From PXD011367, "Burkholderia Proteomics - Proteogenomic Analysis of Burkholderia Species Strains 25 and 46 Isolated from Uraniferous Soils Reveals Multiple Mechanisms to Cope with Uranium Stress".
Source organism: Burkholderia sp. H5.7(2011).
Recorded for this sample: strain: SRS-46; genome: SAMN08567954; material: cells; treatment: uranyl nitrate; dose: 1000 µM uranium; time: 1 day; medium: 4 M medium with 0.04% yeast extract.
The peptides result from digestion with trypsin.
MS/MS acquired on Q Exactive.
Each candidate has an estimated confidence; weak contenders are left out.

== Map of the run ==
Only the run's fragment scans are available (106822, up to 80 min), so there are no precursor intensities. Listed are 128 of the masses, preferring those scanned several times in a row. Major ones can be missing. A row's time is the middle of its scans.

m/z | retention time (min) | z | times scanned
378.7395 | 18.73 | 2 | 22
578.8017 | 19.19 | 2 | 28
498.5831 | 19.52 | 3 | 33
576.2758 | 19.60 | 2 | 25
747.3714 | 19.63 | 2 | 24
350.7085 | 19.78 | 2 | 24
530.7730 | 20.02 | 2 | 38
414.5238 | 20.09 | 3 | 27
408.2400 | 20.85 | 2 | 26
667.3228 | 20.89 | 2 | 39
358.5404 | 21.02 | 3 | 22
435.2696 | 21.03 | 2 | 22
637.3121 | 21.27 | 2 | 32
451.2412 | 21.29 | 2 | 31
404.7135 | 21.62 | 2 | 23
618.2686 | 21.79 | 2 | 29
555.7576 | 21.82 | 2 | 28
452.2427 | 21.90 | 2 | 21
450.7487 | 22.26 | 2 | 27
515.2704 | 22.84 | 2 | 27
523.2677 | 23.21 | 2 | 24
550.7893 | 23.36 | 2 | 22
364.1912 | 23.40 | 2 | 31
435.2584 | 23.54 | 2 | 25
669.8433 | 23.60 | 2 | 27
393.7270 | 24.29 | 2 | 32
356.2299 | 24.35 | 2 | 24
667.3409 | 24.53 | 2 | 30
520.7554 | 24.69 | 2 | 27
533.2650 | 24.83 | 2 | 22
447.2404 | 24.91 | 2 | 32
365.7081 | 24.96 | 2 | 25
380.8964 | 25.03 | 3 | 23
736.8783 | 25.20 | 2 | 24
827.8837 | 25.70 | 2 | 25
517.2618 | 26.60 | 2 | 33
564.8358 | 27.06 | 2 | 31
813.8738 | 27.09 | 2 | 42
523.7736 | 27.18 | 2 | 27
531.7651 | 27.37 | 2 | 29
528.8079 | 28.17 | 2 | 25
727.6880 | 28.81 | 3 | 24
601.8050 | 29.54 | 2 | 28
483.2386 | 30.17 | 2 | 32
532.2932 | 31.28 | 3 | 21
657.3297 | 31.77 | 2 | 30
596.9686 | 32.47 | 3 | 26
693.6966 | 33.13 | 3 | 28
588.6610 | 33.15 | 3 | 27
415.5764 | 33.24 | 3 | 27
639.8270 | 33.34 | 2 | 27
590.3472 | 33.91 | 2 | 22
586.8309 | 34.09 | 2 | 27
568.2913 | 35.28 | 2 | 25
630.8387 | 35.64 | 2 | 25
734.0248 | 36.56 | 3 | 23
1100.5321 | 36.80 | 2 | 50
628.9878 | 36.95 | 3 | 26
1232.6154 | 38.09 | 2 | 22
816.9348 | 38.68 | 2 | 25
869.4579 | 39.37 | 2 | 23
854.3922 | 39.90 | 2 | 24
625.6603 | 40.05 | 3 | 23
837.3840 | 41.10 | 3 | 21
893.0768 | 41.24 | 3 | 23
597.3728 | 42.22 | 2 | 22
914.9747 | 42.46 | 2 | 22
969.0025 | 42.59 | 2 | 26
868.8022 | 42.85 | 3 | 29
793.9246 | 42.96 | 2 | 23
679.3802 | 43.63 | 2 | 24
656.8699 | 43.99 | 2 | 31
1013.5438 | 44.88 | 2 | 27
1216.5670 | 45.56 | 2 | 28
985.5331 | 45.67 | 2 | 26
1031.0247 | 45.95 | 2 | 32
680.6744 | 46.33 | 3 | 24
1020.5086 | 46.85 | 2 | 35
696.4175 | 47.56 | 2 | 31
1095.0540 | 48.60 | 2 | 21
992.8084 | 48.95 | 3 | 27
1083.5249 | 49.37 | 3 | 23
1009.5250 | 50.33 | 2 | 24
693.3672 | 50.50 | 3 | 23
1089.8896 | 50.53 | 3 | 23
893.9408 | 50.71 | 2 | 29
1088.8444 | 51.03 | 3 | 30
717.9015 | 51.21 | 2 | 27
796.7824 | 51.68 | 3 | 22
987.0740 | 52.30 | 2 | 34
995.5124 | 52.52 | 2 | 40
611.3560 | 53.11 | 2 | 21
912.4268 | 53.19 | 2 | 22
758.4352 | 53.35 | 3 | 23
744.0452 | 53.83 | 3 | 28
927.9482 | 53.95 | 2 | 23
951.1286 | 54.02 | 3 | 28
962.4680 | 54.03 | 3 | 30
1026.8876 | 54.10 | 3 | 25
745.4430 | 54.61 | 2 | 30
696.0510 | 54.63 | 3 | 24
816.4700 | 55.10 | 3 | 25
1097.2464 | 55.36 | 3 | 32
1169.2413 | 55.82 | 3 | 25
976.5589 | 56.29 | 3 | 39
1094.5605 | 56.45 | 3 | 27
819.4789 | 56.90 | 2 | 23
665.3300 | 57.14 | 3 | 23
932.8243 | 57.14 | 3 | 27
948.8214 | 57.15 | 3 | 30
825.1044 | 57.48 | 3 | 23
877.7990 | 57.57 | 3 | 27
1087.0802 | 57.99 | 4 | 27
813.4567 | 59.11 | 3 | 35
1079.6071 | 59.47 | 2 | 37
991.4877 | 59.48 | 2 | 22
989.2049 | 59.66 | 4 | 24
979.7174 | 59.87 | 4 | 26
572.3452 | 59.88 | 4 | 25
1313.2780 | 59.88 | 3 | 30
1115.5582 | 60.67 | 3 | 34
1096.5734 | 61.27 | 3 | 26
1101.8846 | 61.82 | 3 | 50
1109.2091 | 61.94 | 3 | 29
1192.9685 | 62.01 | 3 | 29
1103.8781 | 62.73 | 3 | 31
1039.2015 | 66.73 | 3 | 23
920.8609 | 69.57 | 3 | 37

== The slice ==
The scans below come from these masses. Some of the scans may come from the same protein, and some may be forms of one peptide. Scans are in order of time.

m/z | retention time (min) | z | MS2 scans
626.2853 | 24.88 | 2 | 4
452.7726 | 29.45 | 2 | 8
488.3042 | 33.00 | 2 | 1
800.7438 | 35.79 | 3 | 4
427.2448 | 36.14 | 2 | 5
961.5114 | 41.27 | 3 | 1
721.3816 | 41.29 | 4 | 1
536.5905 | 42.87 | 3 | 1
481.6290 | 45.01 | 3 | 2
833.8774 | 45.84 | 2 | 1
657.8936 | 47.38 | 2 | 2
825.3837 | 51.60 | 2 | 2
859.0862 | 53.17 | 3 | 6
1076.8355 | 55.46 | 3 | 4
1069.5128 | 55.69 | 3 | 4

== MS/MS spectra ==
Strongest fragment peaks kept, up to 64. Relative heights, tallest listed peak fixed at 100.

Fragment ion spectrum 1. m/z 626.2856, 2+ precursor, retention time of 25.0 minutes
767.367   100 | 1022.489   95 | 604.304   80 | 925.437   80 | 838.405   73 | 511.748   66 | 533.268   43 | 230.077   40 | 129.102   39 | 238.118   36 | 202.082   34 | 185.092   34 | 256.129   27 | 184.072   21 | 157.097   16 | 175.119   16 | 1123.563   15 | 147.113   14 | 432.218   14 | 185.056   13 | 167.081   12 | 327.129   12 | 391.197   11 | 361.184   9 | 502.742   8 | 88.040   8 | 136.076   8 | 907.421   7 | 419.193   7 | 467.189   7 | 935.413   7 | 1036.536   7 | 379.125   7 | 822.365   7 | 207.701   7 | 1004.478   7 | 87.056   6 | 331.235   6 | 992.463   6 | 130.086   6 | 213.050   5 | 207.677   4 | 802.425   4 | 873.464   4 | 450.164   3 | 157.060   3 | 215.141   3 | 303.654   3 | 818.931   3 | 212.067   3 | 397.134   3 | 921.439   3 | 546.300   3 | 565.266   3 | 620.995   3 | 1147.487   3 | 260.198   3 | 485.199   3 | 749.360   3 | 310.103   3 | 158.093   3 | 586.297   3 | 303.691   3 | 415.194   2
Identified fragments:
ion	m/z
y7	767.367
y10	1022.489
y6	604.304
y9	925.437
y8	838.405
y10²⁺	511.748
y5	533.268
b2	230.077
internal-PSA-H2O	238.118
a2	202.082
internal-PS	185.092
internal-PSA	256.129
internal-PS-CO	157.097
y1	175.119
y4	432.218
internal-PS-H2O	167.081
b3	327.129
y3	361.184
y10-H2O²⁺	502.742
imm D	88.040
imm Y	136.076
y9-H2O	907.421
internal-PSAY	419.193
b5-H2O	467.189
y10-H2O	1004.478
a1	87.056
b2-NH3	213.050
b2-H2O	212.067
b4-NH3	397.134
b5	485.199
y7-H2O	749.360
b3-NH3	310.103
y1-NH3	158.093
y6-H2O	586.297
y4-NH3	415.194
Best candidate: NDPSAYATAGER (confident)
Source protein: PrkA AAA domain-containing protein (DM43_3556, A0AA88Z2D6, Burkholderia cepacia)

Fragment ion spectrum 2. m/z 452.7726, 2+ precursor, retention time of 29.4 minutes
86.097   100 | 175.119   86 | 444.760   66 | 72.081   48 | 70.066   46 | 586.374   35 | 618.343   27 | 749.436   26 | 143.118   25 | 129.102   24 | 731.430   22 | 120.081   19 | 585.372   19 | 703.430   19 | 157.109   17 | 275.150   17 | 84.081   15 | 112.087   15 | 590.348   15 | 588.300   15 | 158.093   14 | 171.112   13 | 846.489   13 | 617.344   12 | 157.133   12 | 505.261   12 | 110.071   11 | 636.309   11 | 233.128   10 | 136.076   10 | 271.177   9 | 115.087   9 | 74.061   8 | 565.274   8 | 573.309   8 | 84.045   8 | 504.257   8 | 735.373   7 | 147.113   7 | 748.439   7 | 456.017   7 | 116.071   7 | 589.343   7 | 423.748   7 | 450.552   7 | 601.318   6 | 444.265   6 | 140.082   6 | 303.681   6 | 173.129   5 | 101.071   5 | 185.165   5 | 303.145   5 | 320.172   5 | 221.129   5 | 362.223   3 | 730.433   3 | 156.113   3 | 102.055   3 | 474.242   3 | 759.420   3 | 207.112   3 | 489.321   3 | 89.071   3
Identified fragments:
ion	m/z
imm L/I	86.097
y1	175.119
imm P	70.066
y5	585.372
y1-H2O	157.109
imm R-NH3	112.087
y1-NH3	158.093
b5	617.344
imm Y	136.076
y2-NH3	271.177
b4	504.257
y6	748.439
a5	589.343
precursor-NH3²⁺	444.265
b2-NH3	303.145
b2	320.172
b6	730.433
Best candidate: RYPSILR (confident)
Source protein: PrkA AAA domain-containing protein (DM43_3556, A0AA88Z2D6, Burkholderia cepacia)

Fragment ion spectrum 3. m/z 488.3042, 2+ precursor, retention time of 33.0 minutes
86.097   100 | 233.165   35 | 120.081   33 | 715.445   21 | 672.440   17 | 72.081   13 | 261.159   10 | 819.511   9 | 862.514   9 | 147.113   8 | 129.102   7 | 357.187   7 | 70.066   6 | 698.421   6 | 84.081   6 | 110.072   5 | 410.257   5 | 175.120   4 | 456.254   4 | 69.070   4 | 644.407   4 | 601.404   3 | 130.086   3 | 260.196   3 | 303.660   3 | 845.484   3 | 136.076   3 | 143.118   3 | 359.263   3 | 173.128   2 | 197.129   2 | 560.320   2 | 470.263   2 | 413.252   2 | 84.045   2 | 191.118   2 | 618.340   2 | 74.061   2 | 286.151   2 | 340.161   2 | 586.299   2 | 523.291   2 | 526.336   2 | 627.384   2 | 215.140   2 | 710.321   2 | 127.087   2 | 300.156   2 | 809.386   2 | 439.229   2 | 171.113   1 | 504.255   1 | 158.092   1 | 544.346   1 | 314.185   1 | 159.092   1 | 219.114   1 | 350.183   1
Identified fragments:
ion	m/z
imm L/I	86.097
a2	233.165
imm F	120.081
y6	715.445
imm V	72.081
b2	261.159
y7	862.514
y1	147.113
y1-H2O	129.102
internal-ANK[+43.0058]	357.187
y6-NH3	698.421
imm K-NH3	84.081
internal-ANK[+43.0058]V	456.254
y5	644.407
y1-NH3	130.086
y2	260.196
y7-NH3	845.484
y3	359.263
internal-FA-CO	191.118
internal-NK[+43.0058]	286.151
y5-NH3	627.384
internal-FANK[+43.0058]	504.255
b3-H2O	314.185
internal-FA	219.114
Best candidate: IFANK[+43.0058]VIK (fairly confident)
Source protein: PrkA AAA domain-containing protein (DM43_3556, A0AA88Z2D6, Burkholderia cepacia)

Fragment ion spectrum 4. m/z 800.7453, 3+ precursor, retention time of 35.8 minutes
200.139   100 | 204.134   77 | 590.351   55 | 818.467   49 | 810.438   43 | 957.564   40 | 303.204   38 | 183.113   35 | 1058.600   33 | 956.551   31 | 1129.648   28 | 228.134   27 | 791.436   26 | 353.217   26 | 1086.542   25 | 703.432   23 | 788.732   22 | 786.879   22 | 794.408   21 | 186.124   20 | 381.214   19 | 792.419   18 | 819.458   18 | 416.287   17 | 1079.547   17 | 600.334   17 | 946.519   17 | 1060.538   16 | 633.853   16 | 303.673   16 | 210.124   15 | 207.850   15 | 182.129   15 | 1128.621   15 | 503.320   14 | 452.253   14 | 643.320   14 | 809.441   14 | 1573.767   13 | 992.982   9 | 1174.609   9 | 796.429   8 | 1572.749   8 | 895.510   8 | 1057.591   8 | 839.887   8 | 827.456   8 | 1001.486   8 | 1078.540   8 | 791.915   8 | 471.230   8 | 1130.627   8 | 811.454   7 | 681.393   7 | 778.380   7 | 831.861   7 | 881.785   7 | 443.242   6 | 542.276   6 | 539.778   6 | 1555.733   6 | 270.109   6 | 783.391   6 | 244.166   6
Identified fragments:
ion	m/z
a2	200.139
y2	204.134
y6	590.351
y8	818.467
b8-NH3	810.438
y3	303.204
b2	228.134
y21²⁺	1086.542
y7	703.432
y15²⁺	786.879
precursor-H2O³⁺	794.408
y2-H2O	186.124
b4-NH3	381.214
y4	416.287
b11-NH3	1079.547
y9	946.519
b2-H2O	210.124
y5	503.320
b5-NH3	452.253
y12-H2O²⁺	643.320
b8-H2O	809.441
y19-NH3²⁺	992.982
y11	1174.609
y15	1572.749
b16-H2O²⁺	839.887
b8	827.456
y19²⁺	1001.486
b11-H2O	1078.540
b7-NH3	681.393
b11-H2O²⁺	539.778
y15-NH3	1555.733
internal-PGD	270.109
Best candidate: QVGIAKTEPGDENNQDISSLVGK with an M+1 precursor (confident)
Source protein: PrkA AAA domain-containing protein (DM43_3556, A0AA88Z2D6, Burkholderia cepacia)

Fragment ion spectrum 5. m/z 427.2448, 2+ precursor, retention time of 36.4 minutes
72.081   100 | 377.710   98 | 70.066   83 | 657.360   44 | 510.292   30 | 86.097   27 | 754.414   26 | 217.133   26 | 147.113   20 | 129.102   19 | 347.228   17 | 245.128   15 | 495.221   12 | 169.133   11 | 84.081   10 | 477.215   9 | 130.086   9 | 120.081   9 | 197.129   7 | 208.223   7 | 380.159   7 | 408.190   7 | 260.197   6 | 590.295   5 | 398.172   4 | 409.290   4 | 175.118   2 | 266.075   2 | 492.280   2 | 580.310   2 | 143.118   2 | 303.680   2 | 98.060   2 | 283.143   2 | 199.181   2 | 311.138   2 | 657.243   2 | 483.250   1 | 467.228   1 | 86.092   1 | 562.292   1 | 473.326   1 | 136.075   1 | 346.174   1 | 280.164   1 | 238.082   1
Identified fragments:
ion	m/z
imm V	72.081
y6²⁺	377.710
imm P	70.066
y5	657.360
y4	510.292
imm L/I	86.097
y6	754.414
internal-PF-CO	217.133
y1	147.113
y1-H2O	129.102
y3	347.228
internal-PF	245.128
internal-PFYS	495.221
a2	169.133
imm K-NH3	84.081
y1-NH3	130.086
imm F	120.081
b2	197.129
internal-FYS-H2O	380.159
internal-PFY	408.190
y2	260.197
internal-FYS	398.172
y4-H2O	492.280
internal-FY-CO	283.143
internal-FY	311.138
imm Y	136.075
Best candidate: VPFYSLK (confident)
Source protein: a variant or close relative of PrkA AAA domain-containing protein (DM43_3556, A0AA88Z2D6, Burkholderia cepacia)

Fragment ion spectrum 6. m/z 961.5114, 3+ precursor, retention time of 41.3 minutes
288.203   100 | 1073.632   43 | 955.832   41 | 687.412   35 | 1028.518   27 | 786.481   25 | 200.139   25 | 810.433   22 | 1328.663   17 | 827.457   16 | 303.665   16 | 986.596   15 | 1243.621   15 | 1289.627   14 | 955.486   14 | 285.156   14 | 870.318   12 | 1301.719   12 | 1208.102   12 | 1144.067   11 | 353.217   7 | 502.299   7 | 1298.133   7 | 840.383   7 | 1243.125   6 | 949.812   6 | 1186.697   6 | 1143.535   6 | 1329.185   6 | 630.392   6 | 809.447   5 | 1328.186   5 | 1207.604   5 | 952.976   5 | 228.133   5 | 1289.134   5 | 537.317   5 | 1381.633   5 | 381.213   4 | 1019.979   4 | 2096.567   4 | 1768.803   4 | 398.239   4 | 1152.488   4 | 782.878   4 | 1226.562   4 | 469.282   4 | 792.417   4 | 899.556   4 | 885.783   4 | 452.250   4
Identified fragments:
ion	m/z
y2	288.203
y10	1073.632
precursor-NH3³⁺	955.832
y6	687.412
y19²⁺	1028.518
y7	786.481
a2	200.139
b8-NH3	810.433
b8	827.457
y9	986.596
y23²⁺ isotope	1243.621
b25-NH3²⁺	1289.627
precursor-H2O³⁺	955.486
b3	285.156
y12	1301.719
y22²⁺ isotope	1208.102
y4	502.299
b25²⁺	1298.133
b16-NH3²⁺	840.383
y23²⁺	1243.125
y11	1186.697
y5	630.392
b8-H2O	809.447
y25²⁺	1328.186
y22²⁺	1207.604
b2	228.133
b25-H2O²⁺	1289.134
y10²⁺	537.317
b4-NH3	381.213
b4	398.239
b5	469.282
y8	899.556
y25³⁺	885.783
b5-NH3	452.250
Best candidate: QVGIAKTEPGDENNQDISSLVGKVDIR (fairly confident)
Source protein: PrkA AAA domain-containing protein (DM43_3556, A0AA88Z2D6, Burkholderia cepacia)

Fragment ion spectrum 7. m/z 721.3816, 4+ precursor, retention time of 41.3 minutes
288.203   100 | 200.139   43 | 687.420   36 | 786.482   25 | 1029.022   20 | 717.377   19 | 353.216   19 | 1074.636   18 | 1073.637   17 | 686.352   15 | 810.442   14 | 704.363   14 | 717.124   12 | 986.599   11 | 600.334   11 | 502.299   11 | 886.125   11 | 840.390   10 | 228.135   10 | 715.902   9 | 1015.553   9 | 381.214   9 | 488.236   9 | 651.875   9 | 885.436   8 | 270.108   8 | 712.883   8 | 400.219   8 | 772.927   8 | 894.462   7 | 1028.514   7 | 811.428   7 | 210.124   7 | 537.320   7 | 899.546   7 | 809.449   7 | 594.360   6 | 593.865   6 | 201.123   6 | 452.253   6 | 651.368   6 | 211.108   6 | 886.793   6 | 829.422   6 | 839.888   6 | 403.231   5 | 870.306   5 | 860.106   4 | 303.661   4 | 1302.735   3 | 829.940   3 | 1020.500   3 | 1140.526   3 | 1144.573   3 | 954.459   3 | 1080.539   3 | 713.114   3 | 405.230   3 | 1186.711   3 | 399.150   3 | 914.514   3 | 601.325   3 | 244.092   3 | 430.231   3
The same neutral mass as scan 6, at another charge and at about the same time. Recurring here: that scan's y4, y6, y7, y9, y10, y10²⁺, y11 and y19²⁺.
Identified fragments:
ion	m/z
y2	288.203
a2	200.139
y6	687.420
y7	786.482
precursor-NH3⁴⁺ isotope	717.377
y10 isotope	1074.636
y10	1073.637
b8-NH3	810.442
precursor-NH3⁴⁺	717.124
y9	986.599
y4	502.299
b16-NH3²⁺	840.390
b2	228.135
b4-NH3	381.214
y12²⁺ isotope	651.875
internal-PGD	270.108
internal-GKVD	400.219
y19²⁺	1028.514
b2-H2O	210.124
y10²⁺	537.320
b8-H2O	809.449
y11²⁺	593.865
internal-IS	201.123
b5-NH3	452.253
y12²⁺	651.368
b2-NH3	211.108
b16-H2O²⁺	839.888
y3	403.231
b8-H2O²⁺	405.230
y11	1186.711
internal-EPGD	399.150
internal-EN	244.092
internal-AKTE	430.231
Best candidate: QVGIAKTEPGDENNQDISSLVGKVDIR (fairly confident)
Source protein: PrkA AAA domain-containing protein (DM43_3556, A0AA88Z2D6, Burkholderia cepacia)

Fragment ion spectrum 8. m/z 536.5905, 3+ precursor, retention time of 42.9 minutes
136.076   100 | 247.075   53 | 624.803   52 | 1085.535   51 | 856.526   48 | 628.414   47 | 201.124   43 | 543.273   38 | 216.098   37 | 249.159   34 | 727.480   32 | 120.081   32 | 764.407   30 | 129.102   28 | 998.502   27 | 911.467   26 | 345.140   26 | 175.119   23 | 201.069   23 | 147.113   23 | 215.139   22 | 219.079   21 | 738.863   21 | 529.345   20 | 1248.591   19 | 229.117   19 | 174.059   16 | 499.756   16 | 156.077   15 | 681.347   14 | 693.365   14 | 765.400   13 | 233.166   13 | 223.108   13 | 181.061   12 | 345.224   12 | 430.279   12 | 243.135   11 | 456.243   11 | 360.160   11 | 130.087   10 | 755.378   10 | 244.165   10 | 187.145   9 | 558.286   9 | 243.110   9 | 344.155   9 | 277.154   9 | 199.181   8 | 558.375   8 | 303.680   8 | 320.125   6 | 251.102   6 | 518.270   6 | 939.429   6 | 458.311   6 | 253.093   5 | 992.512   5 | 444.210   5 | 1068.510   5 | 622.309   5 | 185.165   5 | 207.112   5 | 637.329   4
Identified fragments:
ion	m/z
imm Y	136.076
b2	247.075
y10²⁺	624.803
y9	1085.535
internal-DI-CO	201.124
y9²⁺	543.273
internal-IY-CO	249.159
imm F	120.081
y6	764.407
y1-H2O	129.102
y8	998.502
y7	911.467
y1	147.113
a2	219.079
y12²⁺	738.863
y10	1248.591
internal-DI	229.117
y8²⁺	499.756
y11²⁺	681.347
y5	693.365
internal-YS-CO	223.108
y7²⁺	456.243
b3	360.160
y1-NH3	130.087
internal-IY	277.154
internal-YS	251.102
y9-NH3	1068.510
Best candidate: MDIYSSFANRFEK (confident)
Source protein: PrkA AAA domain-containing protein (DM43_3556, A0AA88Z2D6, Burkholderia cepacia)

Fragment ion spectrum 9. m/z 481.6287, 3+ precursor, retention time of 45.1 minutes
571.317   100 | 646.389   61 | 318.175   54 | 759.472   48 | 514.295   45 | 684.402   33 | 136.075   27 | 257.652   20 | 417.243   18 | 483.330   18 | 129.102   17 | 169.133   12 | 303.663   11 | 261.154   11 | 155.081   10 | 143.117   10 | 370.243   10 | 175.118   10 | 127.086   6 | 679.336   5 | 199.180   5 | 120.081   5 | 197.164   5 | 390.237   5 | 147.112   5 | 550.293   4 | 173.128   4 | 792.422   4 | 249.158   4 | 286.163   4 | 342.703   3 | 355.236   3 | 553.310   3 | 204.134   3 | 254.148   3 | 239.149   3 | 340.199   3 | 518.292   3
Identified fragments:
ion	m/z
y7	571.317
b5	646.389
y4	318.175
b6	759.472
y6	514.295
y8	684.402
imm Y	136.075
y6²⁺	257.652
y5	417.243
b4	483.330
y1-H2O	129.102
y3	261.154
internal-GP	155.081
b3	370.243
internal-GP-CO	127.086
internal-ILY	390.237
y1	147.112
y7²⁺	286.163
y8²⁺	342.703
y2	204.134
internal-GPV	254.148
b2-H2O	239.149
internal-QILY	518.292
Best candidate: KQILYLLGPVGGGK (confident)
Source protein: PrkA AAA domain-containing protein (DM43_3556, A0AA88Z2D6, Burkholderia cepacia)

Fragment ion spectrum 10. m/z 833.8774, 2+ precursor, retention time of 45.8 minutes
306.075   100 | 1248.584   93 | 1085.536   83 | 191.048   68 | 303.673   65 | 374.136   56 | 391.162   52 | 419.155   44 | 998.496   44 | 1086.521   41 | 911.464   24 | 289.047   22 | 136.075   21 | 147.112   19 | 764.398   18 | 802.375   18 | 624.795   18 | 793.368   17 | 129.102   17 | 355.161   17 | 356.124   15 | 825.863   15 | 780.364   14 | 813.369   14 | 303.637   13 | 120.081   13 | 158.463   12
Against scan 8, the neutral mass is about 58.99 Da heavier. Recurring here: that scan's y1, y6, y7, y8, y9, y10 and y10²⁺. Shifted by that mass: that scan's b3 to 419.155.
Identified fragments:
ion	m/z
b2	306.075
y10	1248.584
y9	1085.536
b1	191.048
a3	391.162
b3	419.155
y8	998.496
y7	911.464
imm Y	136.075
y1	147.112
y6	764.398
y10²⁺	624.795
y1-H2O	129.102
imm F	120.081
Best candidate: [+43.0058]-M[+15.9949]DIYSSFANRFEK (fairly confident)
Source protein: PrkA AAA domain-containing protein (DM43_3556, A0AA88Z2D6, Burkholderia cepacia)

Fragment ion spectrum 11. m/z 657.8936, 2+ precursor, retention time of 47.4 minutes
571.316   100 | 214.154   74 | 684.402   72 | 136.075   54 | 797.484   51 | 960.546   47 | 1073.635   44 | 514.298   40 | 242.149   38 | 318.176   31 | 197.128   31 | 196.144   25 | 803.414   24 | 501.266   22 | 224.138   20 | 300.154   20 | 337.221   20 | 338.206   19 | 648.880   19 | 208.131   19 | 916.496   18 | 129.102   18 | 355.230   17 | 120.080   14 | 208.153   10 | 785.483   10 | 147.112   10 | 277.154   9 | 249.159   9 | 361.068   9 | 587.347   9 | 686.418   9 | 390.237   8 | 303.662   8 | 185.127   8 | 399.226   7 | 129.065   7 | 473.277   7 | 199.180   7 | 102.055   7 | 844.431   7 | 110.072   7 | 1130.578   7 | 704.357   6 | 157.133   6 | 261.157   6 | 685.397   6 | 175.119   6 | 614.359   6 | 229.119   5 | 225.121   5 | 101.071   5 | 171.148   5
Compared with scan 9, this peptide measures about 128.09 Da lighter. Shared peaks include that scan's y1, y3, y4, y6, y7 and y8. Moved by the same mass: that scan's b3 to 242.149 (b2 here), b4 to 355.230 (b3 here).
Identified fragments:
ion	m/z
y7	571.316
a2	214.154
y8	684.402
imm Y	136.075
y9	797.484
y10	960.546
y11	1073.635
y6	514.298
b2	242.149
y4	318.176
internal-PV	197.128
b4-NH3	501.266
b2-H2O	224.138
b3-H2O	337.221
b3-NH3	338.206
precursor-H2O²⁺	648.880
y1-H2O	129.102
b3	355.230
y1	147.112
internal-LY	277.154
internal-LY-CO	249.159
internal-ILY	390.237
y3	261.157
b5-NH3	614.359
b2-NH3	225.121
a1	101.071
Best candidate: QILYLLGPVGGGK (confident)
Source protein: PrkA AAA domain-containing protein (DM43_3556, A0AA88Z2D6, Burkholderia cepacia)

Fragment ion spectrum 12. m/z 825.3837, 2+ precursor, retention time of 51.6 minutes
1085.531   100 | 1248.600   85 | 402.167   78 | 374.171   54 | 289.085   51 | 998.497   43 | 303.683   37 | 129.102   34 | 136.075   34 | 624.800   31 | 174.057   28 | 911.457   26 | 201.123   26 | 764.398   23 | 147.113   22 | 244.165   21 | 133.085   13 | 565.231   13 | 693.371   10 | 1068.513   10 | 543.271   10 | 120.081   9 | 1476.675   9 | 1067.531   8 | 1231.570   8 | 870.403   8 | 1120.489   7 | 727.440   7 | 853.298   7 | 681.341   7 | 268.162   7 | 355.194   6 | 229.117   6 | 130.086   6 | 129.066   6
Relative to scan 8, this peptide measures about 42.00 Da heavier. Recurring here: that scan's y6, y7, y8, y9, y9²⁺, y10, y10²⁺ and y11²⁺. Shifted by that mass: scan 8's b2 to 289.085, b3 to 402.167.
Identified fragments:
ion	m/z
y9	1085.531
y10	1248.600
b3	402.167
a3	374.171
b2	289.085
y8	998.497
y1-H2O	129.102
imm Y	136.075
y10²⁺	624.800
b1	174.057
y7	911.457
internal-DI-CO	201.123
y6	764.398
y1	147.113
b4	565.231
y5	693.371
y9-NH3	1068.513
y9²⁺	543.271
imm F	120.081
y9-H2O	1067.531
y10-NH3	1231.570
y11²⁺	681.341
internal-DI	229.117
y1-NH3	130.086
Best candidate: [+42.0106]-MDIYSSFANRFEK (confident)
Source protein: PrkA AAA domain-containing protein (DM43_3556, A0AA88Z2D6, Burkholderia cepacia)

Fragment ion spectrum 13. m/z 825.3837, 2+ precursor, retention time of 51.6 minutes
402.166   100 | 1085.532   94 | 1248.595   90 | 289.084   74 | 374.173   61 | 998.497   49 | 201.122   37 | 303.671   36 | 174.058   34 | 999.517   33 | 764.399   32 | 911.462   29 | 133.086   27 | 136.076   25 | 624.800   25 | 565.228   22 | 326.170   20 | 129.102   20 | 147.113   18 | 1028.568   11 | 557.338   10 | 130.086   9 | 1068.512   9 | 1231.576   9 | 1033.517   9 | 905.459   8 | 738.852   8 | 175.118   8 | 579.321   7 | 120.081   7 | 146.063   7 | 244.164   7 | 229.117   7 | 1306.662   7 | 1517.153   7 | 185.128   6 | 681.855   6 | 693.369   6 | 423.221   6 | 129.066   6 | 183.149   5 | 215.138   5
Same precursor as scan 12 and at about the same time. The peaks in common include that scan's y1, y5, y6, y7, y8, y9, y10 and y10²⁺.
Identified fragments:
ion	m/z
b3	402.166
y9	1085.532
y10	1248.595
b2	289.084
a3	374.173
y8	998.497
internal-DI-CO	201.122
b1	174.058
y6	764.399
y7	911.462
imm Y	136.076
y10²⁺	624.800
b4	565.228
y1-H2O	129.102
y1	147.113
y1-NH3	130.086
y9-NH3	1068.512
y10-NH3	1231.576
y12²⁺	738.852
y4	579.321
imm F	120.081
a1	146.063
internal-DI	229.117
y5	693.369
y3	423.221
Best candidate: [+42.0106]-MDIYSSFANRFEK (confident)
Source protein: PrkA AAA domain-containing protein (DM43_3556, A0AA88Z2D6, Burkholderia cepacia)

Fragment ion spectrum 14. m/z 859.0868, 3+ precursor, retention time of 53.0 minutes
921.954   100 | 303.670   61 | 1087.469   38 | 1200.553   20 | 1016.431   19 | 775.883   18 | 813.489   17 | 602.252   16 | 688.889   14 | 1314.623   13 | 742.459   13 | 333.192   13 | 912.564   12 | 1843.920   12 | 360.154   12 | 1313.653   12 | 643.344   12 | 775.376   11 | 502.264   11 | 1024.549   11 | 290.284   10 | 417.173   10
Identified fragments:
ion	m/z
y16²⁺	921.954
y9	1087.469
y10	1200.553
y8	1016.431
b7-H2O	602.252
y2	333.192
internal-PFD	360.154
y11	1313.653
internal-PFDGII	643.344
internal-PFDG	417.173
Best candidate: GTEGFGAIPFDGIILAHSNESEWK (fairly confident)
Source protein: a variant or close relative of PrkA AAA domain-containing protein (DM43_3556, A0AA88Z2D6, Burkholderia cepacia)

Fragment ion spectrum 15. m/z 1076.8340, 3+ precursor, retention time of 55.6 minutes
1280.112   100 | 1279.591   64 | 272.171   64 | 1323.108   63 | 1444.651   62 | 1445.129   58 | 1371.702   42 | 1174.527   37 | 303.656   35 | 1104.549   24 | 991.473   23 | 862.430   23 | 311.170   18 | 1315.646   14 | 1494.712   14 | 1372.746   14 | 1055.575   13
Identified fragments:
ion	m/z
y22²⁺	1279.591
y2	272.171
y23²⁺	1323.108
y25²⁺	1444.651
y12	1371.702
y20²⁺	1174.527
y9	1104.549
y8	991.473
y7	862.430
internal-PVN	311.170
Best candidate: GSPVNESPLGLFDYDEDGPILEEQYGIPR, carrying a sodium ion in place of a proton (+21.982 Da) at an undetermined site (tentative)
Source protein: PrkA AAA domain-containing protein (DM43_3556, A0AA88Z2D6, Burkholderia cepacia), if the peptide is right

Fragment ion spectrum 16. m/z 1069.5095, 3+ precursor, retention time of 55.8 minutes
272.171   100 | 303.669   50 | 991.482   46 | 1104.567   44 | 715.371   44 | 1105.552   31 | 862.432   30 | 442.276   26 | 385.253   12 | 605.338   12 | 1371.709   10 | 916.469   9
Identified fragments:
ion	m/z
y2	272.171
y8	991.482
y9	1104.567
y7	862.432
y4	442.276
y3	385.253
y5	605.338
y12	1371.709
Best candidate: GSPVNESPLGLFDYDEDGPILEEQYGIPR (fairly confident)
Source protein: PrkA AAA domain-containing protein (DM43_3556, A0AA88Z2D6, Burkholderia cepacia)

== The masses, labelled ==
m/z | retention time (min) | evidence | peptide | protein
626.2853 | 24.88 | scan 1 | NDPSAYATAGER | PrkA AAA domain-containing protein (A0AA88Z2D6)
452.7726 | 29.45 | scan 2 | RYPSILR | PrkA AAA domain-containing protein (A0AA88Z2D6)
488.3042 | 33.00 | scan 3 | IFANK[+43.0058]VIK | PrkA AAA domain-containing protein (A0AA88Z2D6)
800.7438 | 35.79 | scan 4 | QVGIAKTEPGDENNQDISSLVGK with an M+1 precursor | PrkA AAA domain-containing protein (A0AA88Z2D6)
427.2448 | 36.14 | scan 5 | VPFYSLK | a variant or close relative of PrkA AAA domain-containing protein (A0AA88Z2D6)
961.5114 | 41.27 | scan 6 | QVGIAKTEPGDENNQDISSLVGKVDIR | PrkA AAA domain-containing protein (A0AA88Z2D6)
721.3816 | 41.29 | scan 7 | QVGIAKTEPGDENNQDISSLVGKVDIR | PrkA AAA domain-containing protein (A0AA88Z2D6)
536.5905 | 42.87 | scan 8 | MDIYSSFANRFEK | PrkA AAA domain-containing protein (A0AA88Z2D6)
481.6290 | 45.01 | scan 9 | KQILYLLGPVGGGK | PrkA AAA domain-containing protein (A0AA88Z2D6)
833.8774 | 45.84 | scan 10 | [+43.0058]-M[+15.9949]DIYSSFANRFEK | PrkA AAA domain-containing protein (A0AA88Z2D6)
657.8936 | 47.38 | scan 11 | QILYLLGPVGGGK | PrkA AAA domain-containing protein (A0AA88Z2D6)
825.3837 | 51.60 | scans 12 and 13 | [+42.0106]-MDIYSSFANRFEK | PrkA AAA domain-containing protein (A0AA88Z2D6)
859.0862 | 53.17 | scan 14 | GTEGFGAIPFDGIILAHSNESEWK | a variant or close relative of PrkA AAA domain-containing protein (A0AA88Z2D6)
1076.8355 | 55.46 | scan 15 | GSPVNESPLGLFDYDEDGPILEEQYGIPR and a sodium ion in place of a proton (+21.982 Da), position not fixed by the fragments (only a guess) | PrkA AAA domain-containing protein (A0AA88Z2D6), if the peptide is right
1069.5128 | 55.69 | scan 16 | GSPVNESPLGLFDYDEDGPILEEQYGIPR | PrkA AAA domain-containing protein (A0AA88Z2D6)

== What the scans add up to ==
- Scans 1, 2, 3, 4, 5, 6, 7, 8, 9, 10, 11, 12, 13, 14 and 16: 11 peptides of PrkA AAA domain-containing protein (DM43_3556, A0AA88Z2D6, Burkholderia cepacia) or of its close relatives. Scan 15 may belong here too.